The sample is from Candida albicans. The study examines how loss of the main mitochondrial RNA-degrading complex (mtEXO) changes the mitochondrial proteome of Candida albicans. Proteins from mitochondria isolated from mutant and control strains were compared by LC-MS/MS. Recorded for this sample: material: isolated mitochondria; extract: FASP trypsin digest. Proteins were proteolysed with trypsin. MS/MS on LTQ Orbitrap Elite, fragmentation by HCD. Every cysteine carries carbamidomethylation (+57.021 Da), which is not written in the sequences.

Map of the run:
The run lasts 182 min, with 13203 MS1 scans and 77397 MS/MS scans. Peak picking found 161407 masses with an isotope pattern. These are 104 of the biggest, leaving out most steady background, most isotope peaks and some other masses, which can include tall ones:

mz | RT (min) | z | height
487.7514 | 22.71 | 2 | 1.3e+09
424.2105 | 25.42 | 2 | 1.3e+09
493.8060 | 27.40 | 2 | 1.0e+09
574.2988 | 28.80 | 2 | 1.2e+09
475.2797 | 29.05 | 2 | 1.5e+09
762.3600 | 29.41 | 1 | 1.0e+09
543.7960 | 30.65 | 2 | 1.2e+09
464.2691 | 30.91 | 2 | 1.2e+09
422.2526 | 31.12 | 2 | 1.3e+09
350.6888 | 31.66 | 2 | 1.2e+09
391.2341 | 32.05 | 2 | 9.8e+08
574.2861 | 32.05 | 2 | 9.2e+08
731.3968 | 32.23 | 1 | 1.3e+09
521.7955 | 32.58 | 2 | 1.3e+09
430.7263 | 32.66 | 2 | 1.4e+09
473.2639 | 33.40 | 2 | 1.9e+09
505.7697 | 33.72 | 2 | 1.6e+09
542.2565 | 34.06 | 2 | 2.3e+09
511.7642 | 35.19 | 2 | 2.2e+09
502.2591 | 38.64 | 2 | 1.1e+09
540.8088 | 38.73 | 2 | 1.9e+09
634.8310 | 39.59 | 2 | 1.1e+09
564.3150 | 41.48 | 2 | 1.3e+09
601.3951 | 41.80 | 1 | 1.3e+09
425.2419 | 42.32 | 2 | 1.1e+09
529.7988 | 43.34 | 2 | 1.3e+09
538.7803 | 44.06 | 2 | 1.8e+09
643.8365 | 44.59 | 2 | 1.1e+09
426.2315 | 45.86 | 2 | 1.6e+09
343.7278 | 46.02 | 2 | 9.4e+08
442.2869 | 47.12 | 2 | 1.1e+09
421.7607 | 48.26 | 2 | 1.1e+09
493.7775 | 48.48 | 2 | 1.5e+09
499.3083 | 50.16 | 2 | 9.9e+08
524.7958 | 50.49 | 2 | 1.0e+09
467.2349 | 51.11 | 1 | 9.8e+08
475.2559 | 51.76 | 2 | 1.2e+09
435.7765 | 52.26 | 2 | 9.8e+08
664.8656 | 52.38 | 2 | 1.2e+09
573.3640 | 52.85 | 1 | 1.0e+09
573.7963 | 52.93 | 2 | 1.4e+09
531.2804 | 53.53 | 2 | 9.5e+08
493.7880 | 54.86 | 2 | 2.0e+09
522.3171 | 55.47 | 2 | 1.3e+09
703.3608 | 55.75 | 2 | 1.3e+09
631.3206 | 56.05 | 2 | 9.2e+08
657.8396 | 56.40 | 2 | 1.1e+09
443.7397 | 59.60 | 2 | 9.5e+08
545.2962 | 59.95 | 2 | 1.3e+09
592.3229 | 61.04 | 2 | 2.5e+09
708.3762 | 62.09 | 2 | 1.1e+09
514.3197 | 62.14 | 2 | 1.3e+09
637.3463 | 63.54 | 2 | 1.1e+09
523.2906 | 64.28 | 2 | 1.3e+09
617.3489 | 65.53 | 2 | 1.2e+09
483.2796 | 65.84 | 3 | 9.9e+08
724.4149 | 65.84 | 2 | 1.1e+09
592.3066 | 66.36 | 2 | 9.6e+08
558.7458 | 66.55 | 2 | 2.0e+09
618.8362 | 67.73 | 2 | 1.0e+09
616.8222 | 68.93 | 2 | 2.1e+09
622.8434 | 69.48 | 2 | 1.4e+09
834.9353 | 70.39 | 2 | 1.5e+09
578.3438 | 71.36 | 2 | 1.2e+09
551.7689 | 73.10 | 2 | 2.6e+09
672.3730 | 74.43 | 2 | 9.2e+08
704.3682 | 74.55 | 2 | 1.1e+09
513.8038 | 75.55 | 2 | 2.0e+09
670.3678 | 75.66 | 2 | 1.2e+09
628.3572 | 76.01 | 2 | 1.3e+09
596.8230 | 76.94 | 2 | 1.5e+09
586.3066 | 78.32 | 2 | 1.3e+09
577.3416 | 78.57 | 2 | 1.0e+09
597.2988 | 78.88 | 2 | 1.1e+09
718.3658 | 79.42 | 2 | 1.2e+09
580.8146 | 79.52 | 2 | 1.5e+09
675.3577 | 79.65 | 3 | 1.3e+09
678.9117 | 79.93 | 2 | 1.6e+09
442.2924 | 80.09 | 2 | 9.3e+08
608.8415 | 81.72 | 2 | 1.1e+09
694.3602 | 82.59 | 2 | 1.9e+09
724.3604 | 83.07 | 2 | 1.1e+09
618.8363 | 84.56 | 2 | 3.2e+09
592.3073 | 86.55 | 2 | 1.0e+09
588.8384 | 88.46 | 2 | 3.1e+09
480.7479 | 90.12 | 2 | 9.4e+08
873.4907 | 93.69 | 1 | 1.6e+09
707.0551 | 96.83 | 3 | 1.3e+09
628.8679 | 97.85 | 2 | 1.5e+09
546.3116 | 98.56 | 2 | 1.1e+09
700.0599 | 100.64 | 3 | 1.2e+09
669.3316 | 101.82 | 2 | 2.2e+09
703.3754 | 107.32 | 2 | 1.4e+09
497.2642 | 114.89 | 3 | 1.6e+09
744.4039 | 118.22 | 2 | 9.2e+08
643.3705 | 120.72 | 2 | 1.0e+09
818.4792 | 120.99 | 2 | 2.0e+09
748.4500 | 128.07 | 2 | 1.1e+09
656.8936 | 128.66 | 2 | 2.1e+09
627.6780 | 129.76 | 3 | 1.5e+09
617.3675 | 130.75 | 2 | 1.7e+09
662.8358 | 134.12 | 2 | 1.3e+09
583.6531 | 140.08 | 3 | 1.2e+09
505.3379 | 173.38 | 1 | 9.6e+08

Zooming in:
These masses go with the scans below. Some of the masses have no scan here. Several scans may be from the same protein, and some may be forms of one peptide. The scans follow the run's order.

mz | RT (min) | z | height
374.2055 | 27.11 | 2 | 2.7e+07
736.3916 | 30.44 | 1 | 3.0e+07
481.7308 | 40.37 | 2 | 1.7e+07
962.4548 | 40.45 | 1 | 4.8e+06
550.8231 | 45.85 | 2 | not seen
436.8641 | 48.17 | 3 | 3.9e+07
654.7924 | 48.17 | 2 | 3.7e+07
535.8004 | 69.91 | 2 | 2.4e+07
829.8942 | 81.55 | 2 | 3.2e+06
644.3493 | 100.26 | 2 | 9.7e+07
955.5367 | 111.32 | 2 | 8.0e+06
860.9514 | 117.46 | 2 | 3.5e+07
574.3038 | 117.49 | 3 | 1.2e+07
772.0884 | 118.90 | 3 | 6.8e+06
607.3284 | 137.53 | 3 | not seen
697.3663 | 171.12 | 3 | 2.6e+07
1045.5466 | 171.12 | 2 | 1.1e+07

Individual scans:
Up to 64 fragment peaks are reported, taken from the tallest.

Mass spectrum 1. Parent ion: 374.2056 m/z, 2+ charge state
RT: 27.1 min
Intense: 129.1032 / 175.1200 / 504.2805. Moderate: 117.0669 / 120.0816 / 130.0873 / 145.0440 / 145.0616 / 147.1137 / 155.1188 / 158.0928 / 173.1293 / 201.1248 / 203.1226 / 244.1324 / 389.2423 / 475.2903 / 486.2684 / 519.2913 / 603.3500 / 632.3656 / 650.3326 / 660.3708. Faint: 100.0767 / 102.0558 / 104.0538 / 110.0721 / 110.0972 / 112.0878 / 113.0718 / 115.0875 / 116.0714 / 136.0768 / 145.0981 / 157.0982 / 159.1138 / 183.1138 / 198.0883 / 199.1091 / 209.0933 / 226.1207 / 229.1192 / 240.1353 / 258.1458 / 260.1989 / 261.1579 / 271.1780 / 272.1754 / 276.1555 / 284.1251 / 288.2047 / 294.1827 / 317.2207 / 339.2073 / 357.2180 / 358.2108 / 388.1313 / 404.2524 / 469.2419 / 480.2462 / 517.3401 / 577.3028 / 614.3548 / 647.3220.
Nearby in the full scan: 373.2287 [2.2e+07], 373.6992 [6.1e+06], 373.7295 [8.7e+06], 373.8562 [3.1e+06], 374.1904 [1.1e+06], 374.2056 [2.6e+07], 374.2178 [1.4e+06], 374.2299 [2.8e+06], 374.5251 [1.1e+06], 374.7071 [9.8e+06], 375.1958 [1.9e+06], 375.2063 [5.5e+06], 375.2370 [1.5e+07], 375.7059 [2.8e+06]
Ranking:
1) SGVESLR | 0.50
2) SGVESIR | 0.25
3) none of these | 0.25
Protein: tRNA threonylcarbamoyladenosine dehydratase (HMA1, A0A1D8PG18), if the peptide is right
Annotation for the first candidate:
imm E 102.0558
imm R-NH3 112.0878
a2 117.0669
b2 145.0616
y1-NH3 158.0928
y1 175.1200
b3-H2O 226.1207
b3 244.1324
y2-NH3 271.1780
y2 288.2047
y3-NH3 358.2108
y4-H2O 486.2684
y4 504.2805
y5 603.3500
y6 660.3708

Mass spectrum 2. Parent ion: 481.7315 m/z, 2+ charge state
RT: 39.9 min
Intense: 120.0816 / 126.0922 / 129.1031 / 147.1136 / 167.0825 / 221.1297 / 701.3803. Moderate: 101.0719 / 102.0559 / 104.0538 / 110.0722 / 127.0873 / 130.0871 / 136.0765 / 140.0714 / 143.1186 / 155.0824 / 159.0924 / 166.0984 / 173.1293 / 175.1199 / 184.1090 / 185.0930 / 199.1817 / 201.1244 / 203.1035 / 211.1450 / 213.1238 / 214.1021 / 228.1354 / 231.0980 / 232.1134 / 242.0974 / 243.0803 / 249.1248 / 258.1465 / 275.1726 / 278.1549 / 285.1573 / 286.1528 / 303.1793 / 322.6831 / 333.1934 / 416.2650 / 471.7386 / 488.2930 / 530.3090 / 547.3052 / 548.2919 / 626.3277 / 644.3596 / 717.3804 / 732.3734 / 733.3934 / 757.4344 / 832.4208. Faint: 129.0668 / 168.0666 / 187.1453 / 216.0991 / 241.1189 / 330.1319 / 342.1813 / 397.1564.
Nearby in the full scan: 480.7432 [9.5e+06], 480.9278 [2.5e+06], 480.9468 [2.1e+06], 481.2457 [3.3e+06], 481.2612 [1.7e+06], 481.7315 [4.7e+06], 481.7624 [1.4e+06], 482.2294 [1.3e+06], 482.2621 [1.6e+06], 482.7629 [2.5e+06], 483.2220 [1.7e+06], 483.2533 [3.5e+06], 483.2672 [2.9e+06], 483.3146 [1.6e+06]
Ranking:
1) TEEDPLMK | 0.90
Protein: tRNA threonylcarbamoyladenosine dehydratase (HMA1, A0A1D8PG18)
Annotation:
imm E 102.0559
imm M 104.0538
y1-H2O 129.1031
y1-NH3 130.0871
y1 147.1136
a2 203.1035
b2 231.0980
y2 278.1549
y4 488.2930
Likely also present: QMGPMIQR [z=2] - y1 175.1199, y2 303.1793, y3 416.2650, y4 547.3052, y5 644.3596, y6 701.3803, y7 832.4208

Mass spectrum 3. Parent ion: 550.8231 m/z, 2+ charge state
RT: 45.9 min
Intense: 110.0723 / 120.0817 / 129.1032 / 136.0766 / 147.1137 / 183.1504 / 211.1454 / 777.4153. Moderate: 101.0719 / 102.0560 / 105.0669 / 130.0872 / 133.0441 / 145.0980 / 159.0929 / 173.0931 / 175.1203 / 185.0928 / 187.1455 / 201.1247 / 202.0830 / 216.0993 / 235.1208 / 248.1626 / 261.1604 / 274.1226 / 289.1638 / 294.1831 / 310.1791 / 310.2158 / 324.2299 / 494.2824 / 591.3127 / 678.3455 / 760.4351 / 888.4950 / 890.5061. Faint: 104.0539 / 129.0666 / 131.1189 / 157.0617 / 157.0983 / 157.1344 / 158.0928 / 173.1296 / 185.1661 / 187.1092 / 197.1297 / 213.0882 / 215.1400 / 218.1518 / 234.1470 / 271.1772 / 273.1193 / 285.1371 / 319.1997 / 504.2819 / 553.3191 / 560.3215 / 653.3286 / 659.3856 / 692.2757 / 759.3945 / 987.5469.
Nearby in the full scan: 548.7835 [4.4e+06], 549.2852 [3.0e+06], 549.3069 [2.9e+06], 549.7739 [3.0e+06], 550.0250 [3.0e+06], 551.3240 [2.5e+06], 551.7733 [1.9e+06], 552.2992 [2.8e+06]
Ranking:
1) LPIVSSGGAATK | 0.99
Protein: tRNA threonylcarbamoyladenosine dehydratase (HMA1, A0A1D8PG18)
Annotation:
y1-H2O 129.1032
y1-NH3 130.0872
y1 147.1137
a2 183.1504
int. SGG 202.0830
b2 211.1454
y2 248.1626
int. SGGA 273.1193
int. PIV 310.2158
y3 319.1997
b3 324.2299
y11++ 494.2824
y6 504.2819
y7 591.3127
y8 678.3455
y9 777.4153
y10 890.5061
y11 987.5469

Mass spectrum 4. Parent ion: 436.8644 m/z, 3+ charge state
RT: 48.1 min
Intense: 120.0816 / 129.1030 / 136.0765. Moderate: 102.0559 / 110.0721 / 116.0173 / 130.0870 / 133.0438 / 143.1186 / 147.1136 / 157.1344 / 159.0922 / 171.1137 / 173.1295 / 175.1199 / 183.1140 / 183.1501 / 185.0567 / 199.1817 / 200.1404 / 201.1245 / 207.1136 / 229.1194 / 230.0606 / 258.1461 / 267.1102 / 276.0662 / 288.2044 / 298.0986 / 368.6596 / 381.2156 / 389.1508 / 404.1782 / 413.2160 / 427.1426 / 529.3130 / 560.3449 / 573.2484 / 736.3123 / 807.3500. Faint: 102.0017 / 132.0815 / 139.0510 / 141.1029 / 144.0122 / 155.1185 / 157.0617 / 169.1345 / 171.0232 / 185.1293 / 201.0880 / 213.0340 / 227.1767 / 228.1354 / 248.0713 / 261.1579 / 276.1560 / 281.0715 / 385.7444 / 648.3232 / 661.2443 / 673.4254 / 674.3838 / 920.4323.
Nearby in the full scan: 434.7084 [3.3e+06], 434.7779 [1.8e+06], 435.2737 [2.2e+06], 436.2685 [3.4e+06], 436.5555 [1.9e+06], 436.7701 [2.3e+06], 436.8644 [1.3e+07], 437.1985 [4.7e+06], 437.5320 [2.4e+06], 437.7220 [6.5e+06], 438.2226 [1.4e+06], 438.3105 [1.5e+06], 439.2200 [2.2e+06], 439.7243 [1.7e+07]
Ranking:
1) CDLLAYCHEK | 0.99
Protein: tRNA threonylcarbamoyladenosine dehydratase (HMA1, A0A1D8PG18)
Annotation:
imm E 102.0559
imm H 110.0721
y1-H2O 129.1030
y1-NH3 130.0870
a1 133.0438
imm Y 136.0765
y1 147.1136
int. LA-CO 157.1344
int. LA 185.1293
int. LL-CO 199.1817
int. DL-CO 201.1245
y3++ 207.1136
int. LL 227.1767
int. DL 229.1194
a2 248.0713
y2-H2O 258.1461
int. HE 267.1102
b2 276.0662
y2 276.1560
int. CH 298.0986
y5++ 368.6596
b3 389.1508
y6++ 404.1782
y3 413.2160
int. CHE 427.1426
y4 573.2484
y5 736.3123
y6 807.3500
y7 920.4323

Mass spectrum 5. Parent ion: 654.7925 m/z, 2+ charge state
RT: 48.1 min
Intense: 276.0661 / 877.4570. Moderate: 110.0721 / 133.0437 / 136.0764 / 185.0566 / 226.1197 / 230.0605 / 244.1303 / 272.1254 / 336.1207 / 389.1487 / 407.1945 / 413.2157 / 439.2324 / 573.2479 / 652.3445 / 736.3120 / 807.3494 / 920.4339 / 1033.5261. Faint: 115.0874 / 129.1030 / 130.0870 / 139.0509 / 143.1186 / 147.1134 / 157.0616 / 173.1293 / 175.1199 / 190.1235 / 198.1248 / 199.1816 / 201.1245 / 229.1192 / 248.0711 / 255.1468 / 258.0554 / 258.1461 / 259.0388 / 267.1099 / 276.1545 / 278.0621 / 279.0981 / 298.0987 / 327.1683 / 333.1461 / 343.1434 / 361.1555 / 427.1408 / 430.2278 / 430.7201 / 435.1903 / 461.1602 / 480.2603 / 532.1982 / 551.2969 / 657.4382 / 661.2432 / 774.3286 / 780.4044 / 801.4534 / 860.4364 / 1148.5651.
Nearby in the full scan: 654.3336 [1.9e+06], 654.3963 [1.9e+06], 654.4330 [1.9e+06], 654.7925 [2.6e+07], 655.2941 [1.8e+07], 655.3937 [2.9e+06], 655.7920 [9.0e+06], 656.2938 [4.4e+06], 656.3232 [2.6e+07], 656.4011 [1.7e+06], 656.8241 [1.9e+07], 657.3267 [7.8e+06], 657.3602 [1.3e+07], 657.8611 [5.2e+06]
Same neutral mass as scan 4, in a different charge state and at about the same time. Shared peaks include scan 4's b3, y1, y2, y3, y4, y5, y6 and y7.
Ranking:
1) CDLLAYCHEK | 0.99
Protein: tRNA threonylcarbamoyladenosine dehydratase (HMA1, A0A1D8PG18)
Annotation:
imm H 110.0721
y1-H2O 129.1030
y1-NH3 130.0870
a1 133.0437
imm Y 136.0764
y1 147.1134
int. DL-CO 201.1245
int. DL 229.1192
a2 248.0711
b2-H2O 258.0554
y2-H2O 258.1461
int. HE 267.1099
b2 276.0661
y2 276.1545
int. CH 298.0987
a3 361.1555
b3 389.1487
y3 413.2157
int. CHE 427.1408
int. YCH 461.1602
int. AYCH 532.1982
y4 573.2479
y5 736.3120
y6 807.3494
y7 920.4339
y8 1033.5261

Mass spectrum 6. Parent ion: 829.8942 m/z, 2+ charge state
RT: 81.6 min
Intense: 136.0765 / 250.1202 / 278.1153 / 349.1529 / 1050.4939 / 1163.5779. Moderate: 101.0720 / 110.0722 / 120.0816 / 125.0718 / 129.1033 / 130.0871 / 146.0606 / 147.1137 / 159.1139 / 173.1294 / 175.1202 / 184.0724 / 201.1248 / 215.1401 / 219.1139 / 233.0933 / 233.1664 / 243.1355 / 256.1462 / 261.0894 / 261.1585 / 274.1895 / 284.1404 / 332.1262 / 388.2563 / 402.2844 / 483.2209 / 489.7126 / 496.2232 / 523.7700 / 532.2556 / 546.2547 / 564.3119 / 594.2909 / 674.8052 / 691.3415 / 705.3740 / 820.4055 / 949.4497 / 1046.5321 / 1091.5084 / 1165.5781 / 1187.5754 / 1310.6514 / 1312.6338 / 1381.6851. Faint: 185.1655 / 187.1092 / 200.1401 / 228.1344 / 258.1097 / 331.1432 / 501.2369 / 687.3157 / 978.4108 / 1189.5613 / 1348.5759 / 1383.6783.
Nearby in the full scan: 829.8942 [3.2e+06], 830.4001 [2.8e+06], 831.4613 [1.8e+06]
Ranking:
1) NYAFLTEDGMDKVR | 0.90
Protein: tRNA threonylcarbamoyladenosine dehydratase (HMA1, A0A1D8PG18)
Annotation:
imm F 120.0816
imm Y 136.0765
y1 175.1202
int. LT 215.1401
int. AF 219.1139
a2 250.1202
b2-NH3 261.0894
y2 274.1895
b2 278.1153
b3-H2O 331.1432
b3-NH3 332.1262
b3 349.1529
y3 402.2844
b4 496.2232
y12++ 691.3415
y6 705.3740
y7 820.4055
y8 949.4497
y9 1050.4939
y10 1163.5779
y11 1310.6514
y12 1381.6851

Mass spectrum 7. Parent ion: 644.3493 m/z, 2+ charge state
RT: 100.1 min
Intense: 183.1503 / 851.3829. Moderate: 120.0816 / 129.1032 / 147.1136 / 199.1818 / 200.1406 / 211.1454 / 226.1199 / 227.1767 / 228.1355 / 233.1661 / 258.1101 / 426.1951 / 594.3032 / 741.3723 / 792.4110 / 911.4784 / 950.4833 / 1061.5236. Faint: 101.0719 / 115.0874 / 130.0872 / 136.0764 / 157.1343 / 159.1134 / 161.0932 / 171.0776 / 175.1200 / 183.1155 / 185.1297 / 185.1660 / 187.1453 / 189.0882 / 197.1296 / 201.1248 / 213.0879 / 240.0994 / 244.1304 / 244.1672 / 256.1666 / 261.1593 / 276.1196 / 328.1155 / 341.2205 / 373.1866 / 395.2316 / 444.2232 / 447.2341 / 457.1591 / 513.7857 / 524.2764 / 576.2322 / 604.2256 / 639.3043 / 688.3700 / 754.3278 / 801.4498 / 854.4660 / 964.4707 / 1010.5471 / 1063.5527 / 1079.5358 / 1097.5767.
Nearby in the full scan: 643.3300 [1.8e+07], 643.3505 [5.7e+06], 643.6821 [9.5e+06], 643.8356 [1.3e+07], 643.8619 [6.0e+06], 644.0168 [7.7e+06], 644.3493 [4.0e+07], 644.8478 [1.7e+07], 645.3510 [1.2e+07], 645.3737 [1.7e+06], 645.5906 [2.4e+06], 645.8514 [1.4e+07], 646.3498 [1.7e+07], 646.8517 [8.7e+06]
Ranking:
1) LLPLPDDEFTK | 0.99
Protein: tRNA threonylcarbamoyladenosine dehydratase (HMA1, A0A1D8PG18)
Annotation:
imm F 120.0816
y1-H2O 129.1032
y1-NH3 130.0872
y1 147.1136
a2 199.1818
b2 227.1767
int. PDD 328.1155
y3 395.2316
y7++ 426.1951
int. PDDE 457.1591
y4 524.2764
int. PDDEF 604.2256
y5 639.3043
y6 754.3278
y7 851.3829
y8 964.4707
y9 1061.5236
Likely also present: TSSVGLFFGAGSR [z=2] - y1 175.1200, b2 189.0882, b3 276.1196, y5 447.2341, y6 594.3032, y7 741.3723, y9 911.4784, y10 1010.5471, y11 1097.5767

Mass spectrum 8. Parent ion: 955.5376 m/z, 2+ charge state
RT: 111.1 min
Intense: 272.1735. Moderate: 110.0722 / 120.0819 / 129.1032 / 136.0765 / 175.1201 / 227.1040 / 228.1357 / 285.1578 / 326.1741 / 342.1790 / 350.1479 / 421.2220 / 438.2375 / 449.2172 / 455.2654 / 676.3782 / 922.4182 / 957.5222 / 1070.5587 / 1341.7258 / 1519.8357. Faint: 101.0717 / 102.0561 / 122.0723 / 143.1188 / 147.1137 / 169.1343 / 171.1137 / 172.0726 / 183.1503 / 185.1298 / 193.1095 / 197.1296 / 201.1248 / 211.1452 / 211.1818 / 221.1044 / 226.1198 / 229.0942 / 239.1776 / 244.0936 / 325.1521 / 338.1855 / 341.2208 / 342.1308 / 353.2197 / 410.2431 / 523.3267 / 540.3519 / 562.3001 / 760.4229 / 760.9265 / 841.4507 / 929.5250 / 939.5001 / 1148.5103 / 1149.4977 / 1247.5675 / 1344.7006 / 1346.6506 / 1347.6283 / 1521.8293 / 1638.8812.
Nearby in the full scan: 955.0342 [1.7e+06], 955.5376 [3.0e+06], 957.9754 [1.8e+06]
Ranking:
1) GIINGIPVVFSAEKPDPR picked at isotope +1 | 0.70
2) none of these | 0.30
Protein: tRNA threonylcarbamoyladenosine dehydratase (HMA1, A0A1D8PG18), if the peptide is right
Annotation:
imm E 102.0561
imm F 120.0819
a2 143.1188
b2 171.1137
y1 175.1201
y2 272.1735
int. ING 285.1578
int. IIN 341.2208
b5-NH3 438.2375
b5 455.2654
y12 1341.7258

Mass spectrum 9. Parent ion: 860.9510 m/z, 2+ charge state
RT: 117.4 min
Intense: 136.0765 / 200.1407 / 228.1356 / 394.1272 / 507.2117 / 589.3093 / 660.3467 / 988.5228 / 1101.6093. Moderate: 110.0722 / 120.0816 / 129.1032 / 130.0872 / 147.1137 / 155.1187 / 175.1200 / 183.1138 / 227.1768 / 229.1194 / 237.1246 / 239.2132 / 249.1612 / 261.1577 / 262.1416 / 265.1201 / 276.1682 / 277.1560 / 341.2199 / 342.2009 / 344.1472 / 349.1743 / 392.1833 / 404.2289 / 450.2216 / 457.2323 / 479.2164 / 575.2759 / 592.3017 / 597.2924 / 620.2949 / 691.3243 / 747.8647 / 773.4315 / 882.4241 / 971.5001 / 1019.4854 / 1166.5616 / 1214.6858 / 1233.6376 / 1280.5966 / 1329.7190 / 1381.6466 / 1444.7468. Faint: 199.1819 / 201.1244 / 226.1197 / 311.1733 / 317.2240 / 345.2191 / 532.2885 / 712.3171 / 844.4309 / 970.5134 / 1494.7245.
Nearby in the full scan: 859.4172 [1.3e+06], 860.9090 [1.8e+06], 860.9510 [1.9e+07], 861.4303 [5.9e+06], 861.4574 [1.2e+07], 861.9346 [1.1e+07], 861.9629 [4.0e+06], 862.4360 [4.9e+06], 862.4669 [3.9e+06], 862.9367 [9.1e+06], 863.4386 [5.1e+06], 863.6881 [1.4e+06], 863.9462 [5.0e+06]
Ranking:
1) IYDDLLQSLAGQQTR | 0.99
Protein: tRNA threonylcarbamoyladenosine dehydratase (HMA1, A0A1D8PG18)
Annotation:
imm Y 136.0765
y1 175.1200
int. SL-H2O 183.1138
int. LL-CO 199.1819
int. SL 201.1244
int. LL 227.1768
int. DL 229.1194
a2 249.1612
y2 276.1682
b2 277.1560
int. DDL 344.1472
b3 392.1833
int. YDD 394.1272
y3 404.2289
int. DDLL 457.2323
a4 479.2164
b4 507.2117
y4 532.2885
y5 589.3093
a5 592.3017
b5 620.2949
y6 660.3467
y7 773.4315
y9-H2O 970.5134
y9-NH3 971.5001
y9 988.5228
y10 1101.6093
y11 1214.6858
y12 1329.7190
y13 1444.7468
Likely also present: NLLTNFHGLDFTSDK [z=2] - y1 147.1137, b2 228.1356, y2 262.1416, b3 341.2199, y3 349.1743, y4 450.2216, y5 597.2924, y6 712.3171, y8 882.4241, y9 1019.4854, y10 1166.5616, y11 1280.5966, y12 1381.6466, y13 1494.7245

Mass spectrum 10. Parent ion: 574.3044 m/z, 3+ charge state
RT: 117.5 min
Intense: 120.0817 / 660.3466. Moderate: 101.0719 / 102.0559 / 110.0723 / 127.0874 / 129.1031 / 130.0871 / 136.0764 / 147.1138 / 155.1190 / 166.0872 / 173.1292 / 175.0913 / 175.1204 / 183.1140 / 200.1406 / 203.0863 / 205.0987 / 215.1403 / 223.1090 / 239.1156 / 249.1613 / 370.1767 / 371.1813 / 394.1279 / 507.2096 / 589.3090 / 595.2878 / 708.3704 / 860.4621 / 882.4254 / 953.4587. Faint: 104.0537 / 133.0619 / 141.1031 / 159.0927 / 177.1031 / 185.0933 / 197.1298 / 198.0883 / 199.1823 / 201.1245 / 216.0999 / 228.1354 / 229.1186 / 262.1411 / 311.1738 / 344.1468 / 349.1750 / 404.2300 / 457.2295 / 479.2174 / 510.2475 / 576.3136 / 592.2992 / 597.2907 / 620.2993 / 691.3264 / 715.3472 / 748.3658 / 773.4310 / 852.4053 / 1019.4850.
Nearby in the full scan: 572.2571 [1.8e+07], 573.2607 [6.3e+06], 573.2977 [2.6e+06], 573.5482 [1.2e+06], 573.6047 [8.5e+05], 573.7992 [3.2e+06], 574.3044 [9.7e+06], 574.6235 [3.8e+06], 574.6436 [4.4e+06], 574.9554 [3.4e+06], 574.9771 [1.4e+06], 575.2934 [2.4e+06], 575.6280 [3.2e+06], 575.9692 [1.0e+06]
The same neutral mass as scan 9, in a different charge state and at about the same time. Shared peaks include scan 9's b4, b5, y1, y3, y5, y6 and y7.
Ranking:
1) IYDDLLQSLAGQQTR | 0.99
Protein: tRNA threonylcarbamoyladenosine dehydratase (HMA1, A0A1D8PG18)
Annotation:
imm Q 101.0719
imm Y 136.0764
y1 175.1204
a2 249.1613
int. DDL 344.1468
int. YDD 394.1279
y3 404.2300
int. DDLL 457.2295
a4 479.2174
b4 507.2096
y5 589.3090
a5 592.2992
b5 620.2993
y6 660.3466
y7 773.4310
y8 860.4621
Likely also present: NLLTNFHGLDFTSDK [z=3] - y1 147.1138, b2 228.1354, y2 262.1411, y3 349.1750, y5 597.2907, y8 882.4254, y9 1019.4850

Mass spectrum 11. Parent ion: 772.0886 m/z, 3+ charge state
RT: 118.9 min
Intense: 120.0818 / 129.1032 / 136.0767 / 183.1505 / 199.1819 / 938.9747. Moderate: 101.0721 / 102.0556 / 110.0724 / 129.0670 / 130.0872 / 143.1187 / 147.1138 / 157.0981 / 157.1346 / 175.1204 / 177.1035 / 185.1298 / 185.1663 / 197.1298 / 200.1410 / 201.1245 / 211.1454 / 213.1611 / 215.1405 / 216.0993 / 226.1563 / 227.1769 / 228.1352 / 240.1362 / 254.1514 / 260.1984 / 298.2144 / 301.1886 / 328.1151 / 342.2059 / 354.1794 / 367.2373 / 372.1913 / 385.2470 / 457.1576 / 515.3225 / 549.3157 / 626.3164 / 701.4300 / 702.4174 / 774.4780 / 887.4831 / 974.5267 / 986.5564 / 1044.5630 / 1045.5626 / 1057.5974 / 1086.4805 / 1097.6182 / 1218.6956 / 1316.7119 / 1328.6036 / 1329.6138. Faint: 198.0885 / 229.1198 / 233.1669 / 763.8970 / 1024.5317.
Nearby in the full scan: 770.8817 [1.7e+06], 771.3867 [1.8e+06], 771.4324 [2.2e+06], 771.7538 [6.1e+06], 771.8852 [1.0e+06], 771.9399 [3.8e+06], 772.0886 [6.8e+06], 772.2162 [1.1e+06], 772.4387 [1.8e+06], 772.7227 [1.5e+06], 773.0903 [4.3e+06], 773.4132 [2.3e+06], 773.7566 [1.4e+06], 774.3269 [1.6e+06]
Ranking:
1) LLPLPDDEFTKGNVDQLSALK picked at isotope +1 | 0.90
Protein: tRNA threonylcarbamoyladenosine dehydratase (HMA1, A0A1D8PG18)
Annotation:
imm Q 101.0721
imm E 102.0556
imm F 120.0818
y1-H2O 129.1032
y1-NH3 130.0872
y1 147.1138
a2 199.1819
y4-NH3++ 201.1245
b2 227.1769
y2 260.1984
int. PDD 328.1151
int. LSAL 385.2470
int. PDDE 457.1576
y17++ 938.9747

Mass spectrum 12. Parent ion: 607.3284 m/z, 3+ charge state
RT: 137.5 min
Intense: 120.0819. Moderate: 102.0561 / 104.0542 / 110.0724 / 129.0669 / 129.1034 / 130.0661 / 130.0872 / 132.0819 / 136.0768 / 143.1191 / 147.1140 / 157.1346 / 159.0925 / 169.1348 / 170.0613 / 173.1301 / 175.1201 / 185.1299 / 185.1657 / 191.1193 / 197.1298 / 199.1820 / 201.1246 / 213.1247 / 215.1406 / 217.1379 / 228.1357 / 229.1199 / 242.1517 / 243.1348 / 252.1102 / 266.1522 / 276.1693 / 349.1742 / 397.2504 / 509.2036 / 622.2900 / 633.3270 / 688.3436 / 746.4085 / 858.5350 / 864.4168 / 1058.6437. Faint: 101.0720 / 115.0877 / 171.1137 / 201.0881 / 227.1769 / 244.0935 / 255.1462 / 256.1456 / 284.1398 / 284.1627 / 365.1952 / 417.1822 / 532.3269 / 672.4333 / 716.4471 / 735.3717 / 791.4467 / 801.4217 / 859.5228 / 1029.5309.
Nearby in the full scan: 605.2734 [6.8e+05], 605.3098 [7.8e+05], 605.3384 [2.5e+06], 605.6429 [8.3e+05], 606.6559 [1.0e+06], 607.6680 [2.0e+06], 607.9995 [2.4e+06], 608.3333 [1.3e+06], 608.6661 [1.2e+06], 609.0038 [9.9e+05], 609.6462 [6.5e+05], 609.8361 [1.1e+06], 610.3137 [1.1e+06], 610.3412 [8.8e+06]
Ranking:
1) NHLLEIAPWIEIDTR | 0.90
Protein: tRNA threonylcarbamoyladenosine dehydratase (HMA1, A0A1D8PG18)
Annotation:
imm E 102.0561
imm H 110.0724
imm W 159.0925
y1 175.1201
b2 252.1102
y2 276.1693
b3 365.1952
y5 633.3270
y6 746.4085
b7 791.4467

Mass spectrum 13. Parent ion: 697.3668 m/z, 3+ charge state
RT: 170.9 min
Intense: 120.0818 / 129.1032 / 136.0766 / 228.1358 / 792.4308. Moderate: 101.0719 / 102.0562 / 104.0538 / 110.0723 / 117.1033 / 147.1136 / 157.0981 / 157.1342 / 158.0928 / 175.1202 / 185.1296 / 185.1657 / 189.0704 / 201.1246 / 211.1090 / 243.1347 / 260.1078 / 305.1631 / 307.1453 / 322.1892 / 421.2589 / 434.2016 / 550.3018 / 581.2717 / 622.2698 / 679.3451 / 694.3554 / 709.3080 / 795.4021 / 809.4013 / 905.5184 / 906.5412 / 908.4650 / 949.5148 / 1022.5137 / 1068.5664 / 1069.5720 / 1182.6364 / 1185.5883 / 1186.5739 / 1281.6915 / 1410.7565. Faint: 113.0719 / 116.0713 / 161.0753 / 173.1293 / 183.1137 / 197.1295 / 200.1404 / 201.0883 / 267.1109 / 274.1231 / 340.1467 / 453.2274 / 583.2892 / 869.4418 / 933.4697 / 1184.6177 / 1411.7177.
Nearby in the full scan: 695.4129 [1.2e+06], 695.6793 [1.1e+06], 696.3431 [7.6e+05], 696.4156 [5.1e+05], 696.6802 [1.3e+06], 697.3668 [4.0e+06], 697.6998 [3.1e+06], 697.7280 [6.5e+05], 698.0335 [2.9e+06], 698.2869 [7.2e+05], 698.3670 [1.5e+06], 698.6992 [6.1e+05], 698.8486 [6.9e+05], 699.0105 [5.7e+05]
Ranking:
1) VQIAMHEVNYILEEVFR | 0.99
Protein: tRNA threonylcarbamoyladenosine dehydratase (HMA1, A0A1D8PG18)
Annotation:
imm Q 101.0719
imm E 102.0562
imm M 104.0538
imm H 110.0723
imm F 120.0818
imm Y 136.0766
int. IA-CO 157.1342
y1-NH3 158.0928
y1 175.1202
int. IA 185.1296
a2 200.1404
b2-NH3 211.1090
b2 228.1358
int. LE 243.1347
int. HE 267.1109
y2-NH3 305.1631
y2 322.1892
int. AMH 340.1467
y3 421.2589
int. IAMH 453.2274
y4 550.3018
y5 679.3451
y6 792.4308
b7 809.4013
y7 905.5184
b8 908.4650
b9 1022.5137
b10 1185.5883
y10 1281.6915

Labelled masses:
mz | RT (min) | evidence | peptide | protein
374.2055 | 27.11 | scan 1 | SGVESLR (uncertain) | HMA1, if the peptide is right
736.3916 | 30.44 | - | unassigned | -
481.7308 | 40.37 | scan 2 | TEEDPLMK | HMA1
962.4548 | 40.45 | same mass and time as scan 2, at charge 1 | TEEDPLMK | HMA1
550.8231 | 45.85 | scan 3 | LPIVSSGGAATK | HMA1
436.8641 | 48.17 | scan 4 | CDLLAYCHEK | HMA1
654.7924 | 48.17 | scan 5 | CDLLAYCHEK | HMA1
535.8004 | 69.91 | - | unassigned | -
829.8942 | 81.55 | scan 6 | NYAFLTEDGMDKVR | HMA1
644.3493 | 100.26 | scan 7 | LLPLPDDEFTK | HMA1
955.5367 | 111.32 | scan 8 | GIINGIPVVFSAEKPDPR picked at isotope +1 (uncertain) | HMA1, if the peptide is right
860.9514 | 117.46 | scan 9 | IYDDLLQSLAGQQTR | HMA1
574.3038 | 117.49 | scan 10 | IYDDLLQSLAGQQTR | HMA1
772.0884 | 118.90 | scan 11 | LLPLPDDEFTKGNVDQLSALK picked at isotope +1 | HMA1
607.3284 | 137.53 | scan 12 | NHLLEIAPWIEIDTR | HMA1
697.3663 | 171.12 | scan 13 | VQIAMHEVNYILEEVFR | HMA1
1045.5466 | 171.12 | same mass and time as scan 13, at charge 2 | VQIAMHEVNYILEEVFR | HMA1

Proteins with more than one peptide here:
- Scans 2, 3, 4, 5, 6, 7, 9, 10, 11, 12 and 13: 9 peptides of tRNA threonylcarbamoyladenosine dehydratase (HMA1, A0A1D8PG18). These scans cover residues 58-71, 133-147, 181-190, 192-203, 217-224, 255-275, 320-334 and 342-358 of its 434 residues. Scans 1 and 8 may belong here too.